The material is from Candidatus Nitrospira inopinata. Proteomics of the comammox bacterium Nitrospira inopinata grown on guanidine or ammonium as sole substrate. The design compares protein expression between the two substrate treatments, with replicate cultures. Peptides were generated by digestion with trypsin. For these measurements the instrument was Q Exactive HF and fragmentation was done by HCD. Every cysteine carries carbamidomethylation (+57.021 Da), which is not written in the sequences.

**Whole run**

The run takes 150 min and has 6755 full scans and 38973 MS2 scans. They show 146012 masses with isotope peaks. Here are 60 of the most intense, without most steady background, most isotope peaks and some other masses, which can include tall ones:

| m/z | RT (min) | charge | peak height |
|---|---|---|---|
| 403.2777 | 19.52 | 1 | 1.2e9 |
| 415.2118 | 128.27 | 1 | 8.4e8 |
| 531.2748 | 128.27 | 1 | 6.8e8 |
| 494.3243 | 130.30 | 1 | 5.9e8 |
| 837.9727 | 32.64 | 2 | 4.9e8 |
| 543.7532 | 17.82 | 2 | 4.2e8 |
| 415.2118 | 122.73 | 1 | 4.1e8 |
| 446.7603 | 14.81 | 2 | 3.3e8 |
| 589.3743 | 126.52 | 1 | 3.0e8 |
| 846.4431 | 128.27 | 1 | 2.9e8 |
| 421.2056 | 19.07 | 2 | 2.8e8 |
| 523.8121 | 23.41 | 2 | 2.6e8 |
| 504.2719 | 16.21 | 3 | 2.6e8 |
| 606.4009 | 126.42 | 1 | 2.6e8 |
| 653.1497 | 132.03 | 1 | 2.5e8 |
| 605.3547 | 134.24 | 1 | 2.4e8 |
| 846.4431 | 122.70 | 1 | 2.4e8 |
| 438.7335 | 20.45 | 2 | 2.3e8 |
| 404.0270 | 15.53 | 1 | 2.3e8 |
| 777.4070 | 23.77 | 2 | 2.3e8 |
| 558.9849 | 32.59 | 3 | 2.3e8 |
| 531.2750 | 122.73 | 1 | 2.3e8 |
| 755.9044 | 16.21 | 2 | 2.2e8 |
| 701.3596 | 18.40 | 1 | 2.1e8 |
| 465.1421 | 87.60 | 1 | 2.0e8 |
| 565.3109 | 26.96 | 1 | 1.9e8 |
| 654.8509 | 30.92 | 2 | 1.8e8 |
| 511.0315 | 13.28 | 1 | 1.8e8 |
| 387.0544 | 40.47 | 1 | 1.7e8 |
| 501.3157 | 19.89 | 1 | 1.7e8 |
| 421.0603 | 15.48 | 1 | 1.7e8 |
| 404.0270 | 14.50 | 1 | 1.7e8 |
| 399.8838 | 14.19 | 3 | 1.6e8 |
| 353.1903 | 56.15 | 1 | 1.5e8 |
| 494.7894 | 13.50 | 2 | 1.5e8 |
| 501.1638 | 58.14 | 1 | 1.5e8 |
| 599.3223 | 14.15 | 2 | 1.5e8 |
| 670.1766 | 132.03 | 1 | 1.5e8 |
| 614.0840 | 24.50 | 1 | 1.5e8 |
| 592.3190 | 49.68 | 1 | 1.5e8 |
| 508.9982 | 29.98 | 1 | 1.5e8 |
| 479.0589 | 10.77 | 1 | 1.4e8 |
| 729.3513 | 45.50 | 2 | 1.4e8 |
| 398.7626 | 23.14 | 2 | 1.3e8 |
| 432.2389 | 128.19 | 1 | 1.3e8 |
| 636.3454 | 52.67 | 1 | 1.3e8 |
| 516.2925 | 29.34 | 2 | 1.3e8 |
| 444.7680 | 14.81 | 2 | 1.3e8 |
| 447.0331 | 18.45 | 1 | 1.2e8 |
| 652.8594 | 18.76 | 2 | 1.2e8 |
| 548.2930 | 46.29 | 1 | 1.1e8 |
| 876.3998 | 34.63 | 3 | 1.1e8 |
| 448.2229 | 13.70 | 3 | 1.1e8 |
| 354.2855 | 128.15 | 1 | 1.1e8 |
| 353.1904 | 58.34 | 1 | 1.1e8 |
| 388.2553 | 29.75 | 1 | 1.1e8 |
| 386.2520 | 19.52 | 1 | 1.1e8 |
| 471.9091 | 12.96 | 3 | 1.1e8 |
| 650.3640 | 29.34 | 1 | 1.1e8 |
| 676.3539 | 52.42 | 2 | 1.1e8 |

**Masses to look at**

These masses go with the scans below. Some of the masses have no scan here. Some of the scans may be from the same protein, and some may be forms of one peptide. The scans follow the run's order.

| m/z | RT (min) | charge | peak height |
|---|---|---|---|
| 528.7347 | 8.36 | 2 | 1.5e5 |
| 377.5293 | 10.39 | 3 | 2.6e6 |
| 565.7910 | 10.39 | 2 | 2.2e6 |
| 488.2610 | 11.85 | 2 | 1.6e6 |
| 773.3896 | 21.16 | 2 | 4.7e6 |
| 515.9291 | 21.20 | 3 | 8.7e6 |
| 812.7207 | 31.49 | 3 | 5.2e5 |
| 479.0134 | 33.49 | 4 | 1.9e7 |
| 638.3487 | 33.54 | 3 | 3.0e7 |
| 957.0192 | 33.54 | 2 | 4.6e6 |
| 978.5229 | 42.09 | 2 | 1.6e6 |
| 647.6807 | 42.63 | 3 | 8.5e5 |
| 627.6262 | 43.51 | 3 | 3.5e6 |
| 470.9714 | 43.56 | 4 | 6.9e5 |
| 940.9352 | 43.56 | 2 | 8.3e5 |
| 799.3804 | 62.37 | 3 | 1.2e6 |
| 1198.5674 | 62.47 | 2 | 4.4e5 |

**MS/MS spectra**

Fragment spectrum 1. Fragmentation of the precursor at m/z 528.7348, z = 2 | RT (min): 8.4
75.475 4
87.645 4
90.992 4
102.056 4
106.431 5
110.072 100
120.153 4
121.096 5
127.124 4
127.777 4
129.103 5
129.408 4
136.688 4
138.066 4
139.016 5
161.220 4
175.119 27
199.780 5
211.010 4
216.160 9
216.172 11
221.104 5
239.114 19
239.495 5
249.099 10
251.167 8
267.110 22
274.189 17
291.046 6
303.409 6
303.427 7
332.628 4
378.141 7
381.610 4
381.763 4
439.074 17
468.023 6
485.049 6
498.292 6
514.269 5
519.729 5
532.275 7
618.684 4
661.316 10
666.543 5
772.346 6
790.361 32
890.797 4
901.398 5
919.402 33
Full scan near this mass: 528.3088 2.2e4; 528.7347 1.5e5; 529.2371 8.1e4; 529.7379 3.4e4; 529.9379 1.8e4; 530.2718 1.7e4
Annotated peaks:
immonium E: 102.056
immonium H: 110.072
y1: 175.119
a2: 239.114
b2-H2O: 249.099
b2: 267.110
y2: 274.189
b3-H2O: 378.141
y4-H2O: 514.269
precursor-H2O^2: 519.729
y4: 532.275
y5: 661.316
y6-H2O: 772.346
y6: 790.361
y7-H2O: 901.398
y7: 919.402
ID: HEEEEEVR
Estimated probability: 99%
Not ruled out: none found
Source protein: Plastocyanin-like domain-containing protein (NITINOP_0723, A0A0S4KVS0, Candidatus Nitrospira)

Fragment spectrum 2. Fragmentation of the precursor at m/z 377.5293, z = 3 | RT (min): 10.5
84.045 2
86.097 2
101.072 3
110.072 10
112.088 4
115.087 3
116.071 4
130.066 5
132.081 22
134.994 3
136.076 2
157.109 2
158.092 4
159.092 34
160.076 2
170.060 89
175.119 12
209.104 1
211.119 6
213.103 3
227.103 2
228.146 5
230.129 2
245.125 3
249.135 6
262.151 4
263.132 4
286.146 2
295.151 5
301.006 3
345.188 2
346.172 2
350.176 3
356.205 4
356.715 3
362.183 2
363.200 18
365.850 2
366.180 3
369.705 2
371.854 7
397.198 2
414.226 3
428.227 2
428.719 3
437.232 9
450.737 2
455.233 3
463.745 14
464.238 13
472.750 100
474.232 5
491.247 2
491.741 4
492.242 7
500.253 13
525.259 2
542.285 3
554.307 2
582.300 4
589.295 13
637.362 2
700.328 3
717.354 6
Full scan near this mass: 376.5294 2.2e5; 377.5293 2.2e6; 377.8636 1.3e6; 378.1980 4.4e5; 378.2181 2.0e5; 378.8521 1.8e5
Annotated peaks:
immonium E-H2O: 84.045
immonium Q: 101.072
immonium R-NH3: 112.088
y1-H2O: 157.109
y1-NH3: 158.092
immonium W: 159.092
y1: 175.119
internal PE: 227.103
internal AR: 228.146
a2: 230.129
y2-NH3: 245.125
y2: 262.151
b4-NH3^2: 263.132
y5-H2O^2: 286.146
y5^2: 295.151
y3-H2O: 345.188
y3-NH3: 346.172
y6-H2O^2: 350.176
internal ARQ: 356.205
y3: 363.200
precursor-NH3^3: 371.854
b3-NH3: 397.198
b3: 414.226
y7-H2O^2: 428.227
y7-NH3^2: 428.719
y7^2: 437.232
y8-H2O^2: 463.745
y8-NH3^2: 464.238
y8^2: 472.750
y4-H2O: 474.232
y4: 492.242
b4-NH3: 525.259
b4: 542.285
y5: 589.295
y6-NH3: 700.328
y6: 717.354
ID: WARQPETSR
Estimated probability: 99%
Not ruled out: none found
Source protein: Plastocyanin-like domain-containing protein (NITINOP_0723, A0A0S4KVS0, Candidatus Nitrospira)

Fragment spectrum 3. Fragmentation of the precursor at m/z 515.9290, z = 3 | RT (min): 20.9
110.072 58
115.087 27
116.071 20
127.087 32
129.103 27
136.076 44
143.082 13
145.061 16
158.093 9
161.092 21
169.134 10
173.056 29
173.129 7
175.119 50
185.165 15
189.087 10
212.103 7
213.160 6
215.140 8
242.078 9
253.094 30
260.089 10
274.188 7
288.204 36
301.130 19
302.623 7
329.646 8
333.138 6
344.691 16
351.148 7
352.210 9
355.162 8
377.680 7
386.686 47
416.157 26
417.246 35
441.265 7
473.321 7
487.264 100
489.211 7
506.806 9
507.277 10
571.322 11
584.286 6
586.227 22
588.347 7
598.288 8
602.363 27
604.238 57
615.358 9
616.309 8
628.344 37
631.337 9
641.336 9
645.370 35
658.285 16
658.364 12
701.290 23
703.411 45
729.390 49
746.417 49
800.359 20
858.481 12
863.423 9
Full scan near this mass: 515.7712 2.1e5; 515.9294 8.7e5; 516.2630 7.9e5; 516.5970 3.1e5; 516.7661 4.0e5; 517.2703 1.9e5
Annotated peaks:
immonium H: 110.072
immonium Y: 136.076
y1-NH3: 158.093
a2: 161.092
y1: 175.119
b2: 189.087
internal HD: 253.094
y2: 288.204
internal YH: 301.130
b5^2: 302.623
b6^2: 351.148
internal YHD: 416.157
y3: 417.246
b4: 489.211
y4-NH3: 571.322
b5-H2O: 586.227
y4: 588.347
b5: 604.238
y5-NH3: 628.344
y5: 645.370
b6: 701.290
y6-NH3: 729.390
y6: 746.417
b7: 800.359
ID: STYHDPVTGK[Carbamyl]EIR
Estimated probability: 90%
Not ruled out: none found
Source protein: Plastocyanin-like domain-containing protein (NITINOP_0723, A0A0S4KVS0, Candidatus Nitrospira)

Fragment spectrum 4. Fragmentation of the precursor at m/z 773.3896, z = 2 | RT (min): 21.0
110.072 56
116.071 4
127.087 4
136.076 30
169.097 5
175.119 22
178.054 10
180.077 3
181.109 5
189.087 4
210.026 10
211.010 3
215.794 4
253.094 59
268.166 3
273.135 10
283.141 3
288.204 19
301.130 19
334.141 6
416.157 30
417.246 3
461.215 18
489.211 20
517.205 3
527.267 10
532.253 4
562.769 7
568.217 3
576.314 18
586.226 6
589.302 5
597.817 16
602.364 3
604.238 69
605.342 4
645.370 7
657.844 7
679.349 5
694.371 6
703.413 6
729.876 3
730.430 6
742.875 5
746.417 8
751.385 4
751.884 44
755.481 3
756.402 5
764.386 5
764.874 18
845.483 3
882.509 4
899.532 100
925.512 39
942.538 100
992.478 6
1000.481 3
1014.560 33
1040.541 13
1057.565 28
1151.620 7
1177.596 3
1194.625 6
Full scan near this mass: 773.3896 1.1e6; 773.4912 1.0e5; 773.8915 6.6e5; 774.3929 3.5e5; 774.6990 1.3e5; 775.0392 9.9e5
The same neutral mass as scan 3, at another charge and at about the same time. The peaks in common include scan 3's b2, b4, b5, y1, y2, y3, y5 and y6.
Annotated peaks:
immonium H: 110.072
immonium Y: 136.076
y1: 175.119
b2: 189.087
internal HD: 253.094
internal YH-CO: 273.135
y2: 288.204
internal YH: 301.130
b3-H2O: 334.141
internal YHD: 416.157
y3: 417.246
a4: 461.215
b4: 489.211
internal TYHD: 517.205
b5-H2O: 586.226
y10-NH3^2: 589.302
y10^2: 597.817
b5: 604.238
y5: 645.370
y11^2: 679.349
y12^2: 729.876
y6: 746.417
precursor-H2O^2: 764.386
precursor-NH3^2: 764.874
y7: 845.483
y8-NH3: 925.512
y8: 942.538
y9-NH3: 1040.541
y9: 1057.565
y10-NH3: 1177.596
y10: 1194.625
ID: STYHDPVTGK[Carbamyl]EIR
Estimated probability: 85%
Not ruled out: none found
Source protein: Plastocyanin-like domain-containing protein (NITINOP_0723, A0A0S4KVS0, Candidatus Nitrospira)

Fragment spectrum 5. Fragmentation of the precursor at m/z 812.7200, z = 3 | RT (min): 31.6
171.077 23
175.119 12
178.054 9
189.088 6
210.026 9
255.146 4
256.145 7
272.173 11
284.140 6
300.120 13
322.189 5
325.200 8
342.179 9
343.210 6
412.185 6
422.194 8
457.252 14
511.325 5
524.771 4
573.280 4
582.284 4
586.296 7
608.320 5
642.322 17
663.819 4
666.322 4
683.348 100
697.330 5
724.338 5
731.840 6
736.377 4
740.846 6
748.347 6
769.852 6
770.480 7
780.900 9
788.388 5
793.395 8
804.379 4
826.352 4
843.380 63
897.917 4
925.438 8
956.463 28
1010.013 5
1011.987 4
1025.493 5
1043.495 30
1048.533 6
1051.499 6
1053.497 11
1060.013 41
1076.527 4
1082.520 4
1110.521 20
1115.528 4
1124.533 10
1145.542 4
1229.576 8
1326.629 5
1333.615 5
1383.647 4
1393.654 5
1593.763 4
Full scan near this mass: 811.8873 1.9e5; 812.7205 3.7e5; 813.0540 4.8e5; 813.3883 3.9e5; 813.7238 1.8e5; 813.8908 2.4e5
Annotated peaks:
b2-H2O: 171.077
y1: 175.119
b2: 189.088
y2-NH3: 255.146
internal PW-CO: 256.145
y2: 272.173
internal PW: 284.140
b3-H2O: 300.120
y3-H2O: 325.200
y6^2: 342.179
y3: 343.210
internal PGEQ: 412.185
y7^2: 422.194
y4: 457.252
y5: 586.296
internal PARPGE: 608.320
b6: 642.322
y11^2: 663.819
y6-NH3: 666.322
y6: 683.348
b13^2: 697.330
b14-H2O^2: 731.840
b14^2: 740.846
b15-H2O^2: 788.388
y7-NH3: 826.352
y7: 843.380
y16^2: 897.917
b9: 925.438
y8: 956.463
y9-H2O: 1025.493
y9: 1043.495
y19-NH3^2: 1051.499
b10: 1053.497
y19^2: 1060.013
a11: 1082.520
b11: 1110.521
y20-H2O^2: 1115.528
y20^2: 1124.533
y10: 1229.576
y11: 1326.629
y12: 1383.647
b13: 1393.654
b15: 1593.763
ID: STEPARPGEQGPWSLCPENAPR
Estimated probability: 99%
Not ruled out: none found
Source protein: Plastocyanin-like domain-containing protein (NITINOP_0723, A0A0S4KVS0, Candidatus Nitrospira)

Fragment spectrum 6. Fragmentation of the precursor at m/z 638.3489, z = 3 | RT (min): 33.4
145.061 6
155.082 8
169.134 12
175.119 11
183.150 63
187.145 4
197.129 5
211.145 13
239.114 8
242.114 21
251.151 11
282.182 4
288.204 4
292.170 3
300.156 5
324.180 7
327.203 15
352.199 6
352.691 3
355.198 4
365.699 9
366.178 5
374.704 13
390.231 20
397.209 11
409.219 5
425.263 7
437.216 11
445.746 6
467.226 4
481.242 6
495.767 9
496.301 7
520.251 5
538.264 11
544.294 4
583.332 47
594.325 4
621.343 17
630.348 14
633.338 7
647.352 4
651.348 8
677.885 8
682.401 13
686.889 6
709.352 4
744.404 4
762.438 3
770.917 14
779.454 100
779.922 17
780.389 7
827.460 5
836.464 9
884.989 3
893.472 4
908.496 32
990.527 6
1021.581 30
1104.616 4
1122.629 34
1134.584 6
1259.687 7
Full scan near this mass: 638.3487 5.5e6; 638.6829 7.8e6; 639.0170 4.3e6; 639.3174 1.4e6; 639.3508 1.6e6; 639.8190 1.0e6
Annotated peaks:
b2: 145.061
internal GP: 155.082
internal PV-CO: 169.134
y1: 175.119
internal PI-CO: 183.150
internal PV: 197.129
internal PI: 211.145
internal HT: 239.114
b3: 242.114
internal IH: 251.151
internal PIA: 282.182
y2: 288.204
y5^2: 292.170
internal IAD: 300.156
a4: 327.203
internal IHT: 352.199
b4: 355.198
internal DIH: 366.178
y7^2: 390.231
internal PIAD: 397.209
internal SAHI: 409.219
y3: 425.263
internal ADIH: 437.216
y8-H2O^2: 445.746
internal DIHT: 467.226
internal HTLE: 481.242
y4: 496.301
y5: 583.332
y11-H2O^2: 621.343
y11^2: 630.348
internal PIADIH: 647.352
y12-H2O^2: 677.885
y6: 682.401
y12^2: 686.889
y13^2: 744.404
y14-H2O^2: 770.917
y7: 779.454
y14^2: 779.922
y15-H2O^2: 827.460
y15^2: 836.464
y16^2: 884.989
y8: 908.496
y9: 1021.581
y10-H2O: 1104.616
y10: 1122.629
b11: 1134.584
y11: 1259.687
ID: SGPIADIHTLEPVSAHIR
Estimated probability: 99%
Not ruled out: none found
Source protein: Plastocyanin-like domain-containing protein (NITINOP_0723, A0A0S4KVS0, Candidatus Nitrospira)

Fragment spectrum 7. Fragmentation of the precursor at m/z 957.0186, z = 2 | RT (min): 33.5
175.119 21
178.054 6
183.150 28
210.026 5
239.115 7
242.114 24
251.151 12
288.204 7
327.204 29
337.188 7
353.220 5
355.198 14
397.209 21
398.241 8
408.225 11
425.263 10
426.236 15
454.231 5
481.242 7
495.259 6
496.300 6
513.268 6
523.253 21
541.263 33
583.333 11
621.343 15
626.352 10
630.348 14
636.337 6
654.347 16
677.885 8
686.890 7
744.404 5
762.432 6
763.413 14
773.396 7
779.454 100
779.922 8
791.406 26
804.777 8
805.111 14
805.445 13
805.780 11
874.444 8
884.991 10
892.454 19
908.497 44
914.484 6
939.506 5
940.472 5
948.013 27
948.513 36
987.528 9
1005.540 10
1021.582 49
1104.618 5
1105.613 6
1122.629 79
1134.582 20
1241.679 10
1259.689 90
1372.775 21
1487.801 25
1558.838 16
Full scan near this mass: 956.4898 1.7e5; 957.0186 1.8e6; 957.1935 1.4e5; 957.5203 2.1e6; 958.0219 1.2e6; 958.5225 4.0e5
Same neutral mass as scan 6, in a different charge state and at about the same time. Recurring here: that scan's y9, y10, y11, y11^2, y12^2, y13^2, y14^2 and y16^2.
Annotated peaks:
y1: 175.119
internal HT: 239.115
b3: 242.114
internal IH: 251.151
y2: 288.204
a4: 327.204
b4-H2O: 337.188
b4: 355.198
internal PIAD: 397.209
a5: 398.241
b5-H2O: 408.225
y3: 425.263
b5: 426.236
internal HTLE: 481.242
y4: 496.300
a6: 513.268
b6-H2O: 523.253
b6: 541.263
y5: 583.333
y11-H2O^2: 621.343
a7: 626.352
y11^2: 630.348
b7-H2O: 636.337
b7: 654.347
y12-H2O^2: 677.885
y12^2: 686.890
y13^2: 744.404
y7-NH3: 762.432
a8: 763.413
b8-H2O: 773.396
y7: 779.454
y14^2: 779.922
b8: 791.406
b9-H2O: 874.444
y16^2: 884.991
b9: 892.454
y8: 908.497
precursor-H2O^2: 948.013
precursor-NH3^2: 948.513
b10-H2O: 987.528
b10: 1005.540
y9: 1021.582
y10-H2O: 1104.618
y10-H2O+i: 1105.613
y10: 1122.629
b11: 1134.582
y11-H2O: 1241.679
y11: 1259.689
y12: 1372.775
y13: 1487.801
y14: 1558.838
ID: SGPIADIHTLEPVSAHIR
Estimated probability: 99%
Not ruled out: none found
Source protein: Plastocyanin-like domain-containing protein (NITINOP_0723, A0A0S4KVS0, Candidatus Nitrospira)

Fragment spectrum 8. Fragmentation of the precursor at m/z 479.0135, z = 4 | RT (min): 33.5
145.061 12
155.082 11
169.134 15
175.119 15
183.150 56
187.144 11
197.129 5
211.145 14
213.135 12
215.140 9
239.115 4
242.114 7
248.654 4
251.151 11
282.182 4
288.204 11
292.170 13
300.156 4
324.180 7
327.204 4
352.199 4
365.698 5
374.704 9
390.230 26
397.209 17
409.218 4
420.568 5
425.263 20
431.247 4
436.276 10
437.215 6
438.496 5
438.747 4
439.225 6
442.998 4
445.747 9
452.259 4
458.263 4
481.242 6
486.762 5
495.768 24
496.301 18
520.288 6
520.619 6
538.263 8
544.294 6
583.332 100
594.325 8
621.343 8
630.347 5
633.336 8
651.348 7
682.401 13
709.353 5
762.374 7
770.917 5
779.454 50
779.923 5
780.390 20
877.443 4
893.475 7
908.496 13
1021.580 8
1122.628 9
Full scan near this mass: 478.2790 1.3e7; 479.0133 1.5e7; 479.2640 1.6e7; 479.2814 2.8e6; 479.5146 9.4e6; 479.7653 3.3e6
The same neutral mass as scan 6, at another charge and at about the same time. The peaks in common include that scan's y6, y7, y7^2, y8, y9, y10, y11^2 and y14^2.
Annotated peaks:
b2: 145.061
internal GP: 155.082
internal PV-CO: 169.134
y1: 175.119
internal PI-CO: 183.150
internal TL-CO: 187.144
internal PV: 197.129
internal PI: 211.145
y3^2: 213.135
internal TL: 215.140
internal HT: 239.115
b3: 242.114
y4^2: 248.654
internal IH: 251.151
internal PIA: 282.182
y2: 288.204
y5^2: 292.170
internal IAD: 300.156
internal IHT: 352.199
y7^2: 390.230
internal PIAD: 397.209
internal SAHI: 409.218
y11^3: 420.568
y3: 425.263
internal ADIH: 437.215
y16^4: 442.998
y8-H2O^2: 445.747
y12^3: 458.263
internal HTLE: 481.242
y4: 496.301
y14^3: 520.288
y14^3+i: 520.619
y5: 583.332
y11-H2O^2: 621.343
y11^2: 630.347
y6: 682.401
y14-H2O^2: 770.917
y7: 779.454
y14^2: 779.923
y8: 908.496
y9: 1021.580
y10: 1122.628
ID: SGPIADIHTLEPVSAHIR
Estimated probability: 99%
Not ruled out: none found
Source protein: Plastocyanin-like domain-containing protein (NITINOP_0723, A0A0S4KVS0, Candidatus Nitrospira)

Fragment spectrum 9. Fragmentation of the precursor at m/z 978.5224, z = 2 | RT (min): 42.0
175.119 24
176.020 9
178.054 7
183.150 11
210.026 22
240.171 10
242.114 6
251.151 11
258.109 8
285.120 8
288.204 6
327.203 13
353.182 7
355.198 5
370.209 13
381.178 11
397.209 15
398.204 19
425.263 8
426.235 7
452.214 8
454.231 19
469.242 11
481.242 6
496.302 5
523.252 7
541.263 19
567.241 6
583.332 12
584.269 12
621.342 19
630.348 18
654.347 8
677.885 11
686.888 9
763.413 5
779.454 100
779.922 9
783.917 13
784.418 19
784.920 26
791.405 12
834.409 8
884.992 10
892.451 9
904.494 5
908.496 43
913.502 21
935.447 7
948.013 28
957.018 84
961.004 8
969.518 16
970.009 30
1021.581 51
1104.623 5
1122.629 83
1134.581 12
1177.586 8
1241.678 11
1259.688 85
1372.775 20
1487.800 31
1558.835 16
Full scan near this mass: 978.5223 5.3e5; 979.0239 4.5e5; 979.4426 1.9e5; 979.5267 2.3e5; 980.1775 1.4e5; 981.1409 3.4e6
Against scan 8, this peptide measures about 43.01 Da heavier. The peaks in common include that scan's y4, y5, y7, y8, y9, y10, y11^2 and y14^2. Shifted by that mass: that scan's b3 to 285.120.
Annotated peaks:
y1: 175.119
internal IH: 251.151
b3: 285.120
y2: 288.204
internal PVSA: 355.198
a4: 370.209
internal PIAD: 397.209
b4: 398.204
y3: 425.263
b5: 469.242
internal HTLE: 481.242
y4: 496.302
y5: 583.332
b6: 584.269
y11-H2O^2: 621.342
y11^2: 630.348
y12-H2O^2: 677.885
y12^2: 686.888
y7: 779.454
y14^2: 779.922
b8: 834.409
y16^2: 884.992
y17-H2O^2: 904.494
y8: 908.496
y17^2: 913.502
precursor-H2O^2: 969.518
precursor-NH3^2: 970.009
y9: 1021.581
y10-H2O: 1104.623
y10: 1122.629
b11: 1177.586
y11-H2O: 1241.678
y11: 1259.688
y12: 1372.775
y13: 1487.800
y14: 1558.835
ID: [Carbamyl]-SGPIADIHTLEPVSAHIR
Estimated probability: 75%
Not ruled out: none found
Source protein: Plastocyanin-like domain-containing protein (NITINOP_0723, A0A0S4KVS0, Candidatus Nitrospira), if the peptide is right

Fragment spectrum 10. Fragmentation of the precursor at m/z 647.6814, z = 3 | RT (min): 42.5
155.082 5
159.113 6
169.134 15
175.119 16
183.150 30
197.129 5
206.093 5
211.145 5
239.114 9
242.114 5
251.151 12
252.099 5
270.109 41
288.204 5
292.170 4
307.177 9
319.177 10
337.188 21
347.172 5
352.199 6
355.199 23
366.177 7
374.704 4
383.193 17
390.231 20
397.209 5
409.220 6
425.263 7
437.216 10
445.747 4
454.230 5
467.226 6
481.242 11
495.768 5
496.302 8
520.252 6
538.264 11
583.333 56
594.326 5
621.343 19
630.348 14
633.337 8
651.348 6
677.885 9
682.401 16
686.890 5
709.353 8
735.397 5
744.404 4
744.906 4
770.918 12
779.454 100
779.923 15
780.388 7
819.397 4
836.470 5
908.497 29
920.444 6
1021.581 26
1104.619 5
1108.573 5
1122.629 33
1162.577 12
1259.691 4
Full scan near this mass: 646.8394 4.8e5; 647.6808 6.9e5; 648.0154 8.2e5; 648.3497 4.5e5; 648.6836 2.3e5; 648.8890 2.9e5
Relative to scan 8, this peptide measures about 28.00 Da heavier. Shared peaks include that scan's y6, y7, y7^2, y8, y9, y10, y11^2 and y14^2. Moved by the same mass: scan 8's b3 to 270.109.
Annotated peaks:
internal GP: 155.082
internal PV-CO: 169.134
y1: 175.119
internal PI-CO: 183.150
internal PV: 197.129
internal PI: 211.145
internal HT: 239.114
a3: 242.114
internal IH: 251.151
b3-H2O: 252.099
b3: 270.109
y2: 288.204
y5^2: 292.170
internal IHT: 352.199
a4: 355.199
internal DIH: 366.177
b4: 383.193
y7^2: 390.231
internal PIAD: 397.209
internal SAHI: 409.220
y3: 425.263
internal ADIH: 437.216
y8-H2O^2: 445.747
b5: 454.230
internal DIHT: 467.226
internal HTLE: 481.242
y4: 496.302
y5: 583.333
y11-H2O^2: 621.343
y11^2: 630.348
y12-H2O^2: 677.885
y6: 682.401
y12^2: 686.890
y13-H2O^2: 735.397
y13^2: 744.404
y13^2+i: 744.906
y14-H2O^2: 770.918
y7: 779.454
y14^2: 779.923
b8: 819.397
y15^2: 836.470
y8: 908.497
b9: 920.444
y9: 1021.581
y10-H2O: 1104.619
y10: 1122.629
b11: 1162.577
y11: 1259.691
ID: [Formyl]-SGPIADIHTLEPVSAHIR
Estimated probability: 85%
Not ruled out: none found
Source protein: Plastocyanin-like domain-containing protein (NITINOP_0723, A0A0S4KVS0, Candidatus Nitrospira)

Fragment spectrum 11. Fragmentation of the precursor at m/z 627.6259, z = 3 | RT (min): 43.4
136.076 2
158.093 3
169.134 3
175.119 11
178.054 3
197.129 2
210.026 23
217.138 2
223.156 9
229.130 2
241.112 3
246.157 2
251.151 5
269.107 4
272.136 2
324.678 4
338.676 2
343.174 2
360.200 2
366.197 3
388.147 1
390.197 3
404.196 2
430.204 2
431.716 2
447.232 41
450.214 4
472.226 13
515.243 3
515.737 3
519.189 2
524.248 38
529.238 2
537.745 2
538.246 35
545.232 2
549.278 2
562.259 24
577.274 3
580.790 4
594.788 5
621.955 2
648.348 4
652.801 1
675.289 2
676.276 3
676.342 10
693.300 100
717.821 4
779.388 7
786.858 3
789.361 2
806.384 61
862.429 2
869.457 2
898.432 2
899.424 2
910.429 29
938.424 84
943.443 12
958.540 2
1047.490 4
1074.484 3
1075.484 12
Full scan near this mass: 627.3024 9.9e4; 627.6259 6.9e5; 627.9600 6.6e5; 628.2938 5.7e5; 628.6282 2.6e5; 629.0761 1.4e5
Annotated peaks:
y1-NH3: 158.093
y1: 175.119
internal HI-CO: 223.156
y2-NH3: 229.130
internal MH-CO: 241.112
y2: 246.157
internal HI: 251.151
internal MH: 269.107
b6^2: 338.676
y3-NH3: 343.174
y3: 360.200
internal DSNA: 388.147
b7^2: 404.196
y4-NH3: 430.204
y4: 447.232
y8^2: 472.226
b9-H2O^2: 529.238
y9^2: 537.745
b9^2: 538.246
y5-NH3: 545.232
a5: 549.278
y5: 562.259
b5: 577.274
b10^2: 594.788
precursor-NH3^3: 621.955
a6: 648.348
y11^2: 652.801
y6-H2O: 675.289
y6-NH3: 676.276
b6: 676.342
y6: 693.300
b12^2: 717.821
y13-NH3^2: 786.858
y7: 806.384
a8: 910.429
b8: 938.424
y8: 943.443
a9: 1047.490
y9: 1074.484
b9: 1075.484
ID: GSFREVMMHIMDSNAR
Estimated probability: 99%
Not ruled out: none found
Source protein: Plastocyanin-like domain-containing protein (NITINOP_0723, A0A0S4KVS0, Candidatus Nitrospira)

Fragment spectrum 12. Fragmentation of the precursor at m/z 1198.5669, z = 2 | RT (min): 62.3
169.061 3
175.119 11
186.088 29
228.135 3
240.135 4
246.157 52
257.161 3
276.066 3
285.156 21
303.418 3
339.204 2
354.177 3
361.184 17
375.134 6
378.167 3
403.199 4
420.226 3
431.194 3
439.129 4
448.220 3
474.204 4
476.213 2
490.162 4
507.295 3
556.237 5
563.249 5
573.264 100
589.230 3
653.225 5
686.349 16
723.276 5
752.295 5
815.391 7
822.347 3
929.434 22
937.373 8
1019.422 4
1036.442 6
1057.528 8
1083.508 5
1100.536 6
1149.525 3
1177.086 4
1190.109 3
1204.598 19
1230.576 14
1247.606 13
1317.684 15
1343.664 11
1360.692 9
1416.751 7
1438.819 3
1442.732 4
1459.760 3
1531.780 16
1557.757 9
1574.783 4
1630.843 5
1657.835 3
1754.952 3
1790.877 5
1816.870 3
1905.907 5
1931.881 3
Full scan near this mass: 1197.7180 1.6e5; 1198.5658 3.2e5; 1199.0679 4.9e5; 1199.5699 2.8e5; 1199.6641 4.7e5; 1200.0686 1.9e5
Annotated peaks:
b2-NH3: 169.061
y1: 175.119
b2: 186.088
y2: 246.157
a3: 257.161
internal DC: 276.066
b3: 285.156
y3: 361.184
internal DCV: 375.134
internal VYD: 378.167
a4: 420.226
b4-NH3: 431.194
internal YDC: 439.129
b4: 448.220
internal CVDV: 474.204
y4: 476.213
internal DCVD: 490.162
y5-NH3: 556.237
b5: 563.249
y5: 573.264
y6: 686.349
b6: 723.276
y7: 815.391
b7: 822.347
y8: 929.434
b8: 937.373
b9-NH3: 1019.422
b9: 1036.442
y9-NH3: 1083.508
y9: 1100.536
b10: 1149.525
y10-NH3: 1230.576
y10: 1247.606
y11-NH3: 1343.664
y11: 1360.692
y12-NH3: 1442.732
y12: 1459.760
y13-NH3: 1557.757
y13: 1574.783
y15-NH3: 1816.870
y16-NH3: 1931.881
ID: ANVYDCVDVIFK[Carbamyl]NEIPDDAR
Estimated probability: 90%
Not ruled out: none found
Source protein: Plastocyanin-like domain-containing protein (NITINOP_0723, A0A0S4KVS0, Candidatus Nitrospira)

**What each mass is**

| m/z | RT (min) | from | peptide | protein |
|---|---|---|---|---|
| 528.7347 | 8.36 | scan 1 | HEEEEEVR | Plastocyanin-like domain-containing protein (A0A0S4KVS0) |
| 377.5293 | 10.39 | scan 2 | WARQPETSR | Plastocyanin-like domain-containing protein (A0A0S4KVS0) |
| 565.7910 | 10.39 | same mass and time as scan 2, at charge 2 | WARQPETSR | Plastocyanin-like domain-containing protein (A0A0S4KVS0) |
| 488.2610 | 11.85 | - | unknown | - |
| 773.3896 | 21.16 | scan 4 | STYHDPVTGK[Carbamyl]EIR | Plastocyanin-like domain-containing protein (A0A0S4KVS0) |
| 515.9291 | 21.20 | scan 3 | STYHDPVTGK[Carbamyl]EIR | Plastocyanin-like domain-containing protein (A0A0S4KVS0) |
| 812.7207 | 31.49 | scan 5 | STEPARPGEQGPWSLCPENAPR | Plastocyanin-like domain-containing protein (A0A0S4KVS0) |
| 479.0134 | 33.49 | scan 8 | SGPIADIHTLEPVSAHIR | Plastocyanin-like domain-containing protein (A0A0S4KVS0) |
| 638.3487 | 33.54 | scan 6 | SGPIADIHTLEPVSAHIR | Plastocyanin-like domain-containing protein (A0A0S4KVS0) |
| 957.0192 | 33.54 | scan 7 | SGPIADIHTLEPVSAHIR | Plastocyanin-like domain-containing protein (A0A0S4KVS0) |
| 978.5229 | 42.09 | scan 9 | [Carbamyl]-SGPIADIHTLEPVSAHIR (uncertain) | Plastocyanin-like domain-containing protein (A0A0S4KVS0), if the peptide is right |
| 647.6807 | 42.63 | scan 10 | [Formyl]-SGPIADIHTLEPVSAHIR | Plastocyanin-like domain-containing protein (A0A0S4KVS0) |
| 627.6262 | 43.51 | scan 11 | GSFREVMMHIMDSNAR | Plastocyanin-like domain-containing protein (A0A0S4KVS0) |
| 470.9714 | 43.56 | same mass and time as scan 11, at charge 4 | GSFREVMMHIMDSNAR | Plastocyanin-like domain-containing protein (A0A0S4KVS0) |
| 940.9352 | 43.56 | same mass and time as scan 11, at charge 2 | GSFREVMMHIMDSNAR | Plastocyanin-like domain-containing protein (A0A0S4KVS0) |
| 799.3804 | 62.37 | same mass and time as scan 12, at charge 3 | ANVYDCVDVIFK[Carbamyl]NEIPDDAR | Plastocyanin-like domain-containing protein (A0A0S4KVS0) |
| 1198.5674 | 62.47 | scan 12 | ANVYDCVDVIFK[Carbamyl]NEIPDDAR | Plastocyanin-like domain-containing protein (A0A0S4KVS0) |

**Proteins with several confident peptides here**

- Scans 1, 2, 3, 4, 5, 6, 7, 8, 10, 11 and 12: 7 peptides of Plastocyanin-like domain-containing protein (NITINOP_0723, A0A0S4KVS0, Candidatus Nitrospira). These scans cover residues 418-426, 676-697, 732-739, 752-771 and 937-983 of its 1577 residues. Scan 9 may belong here too.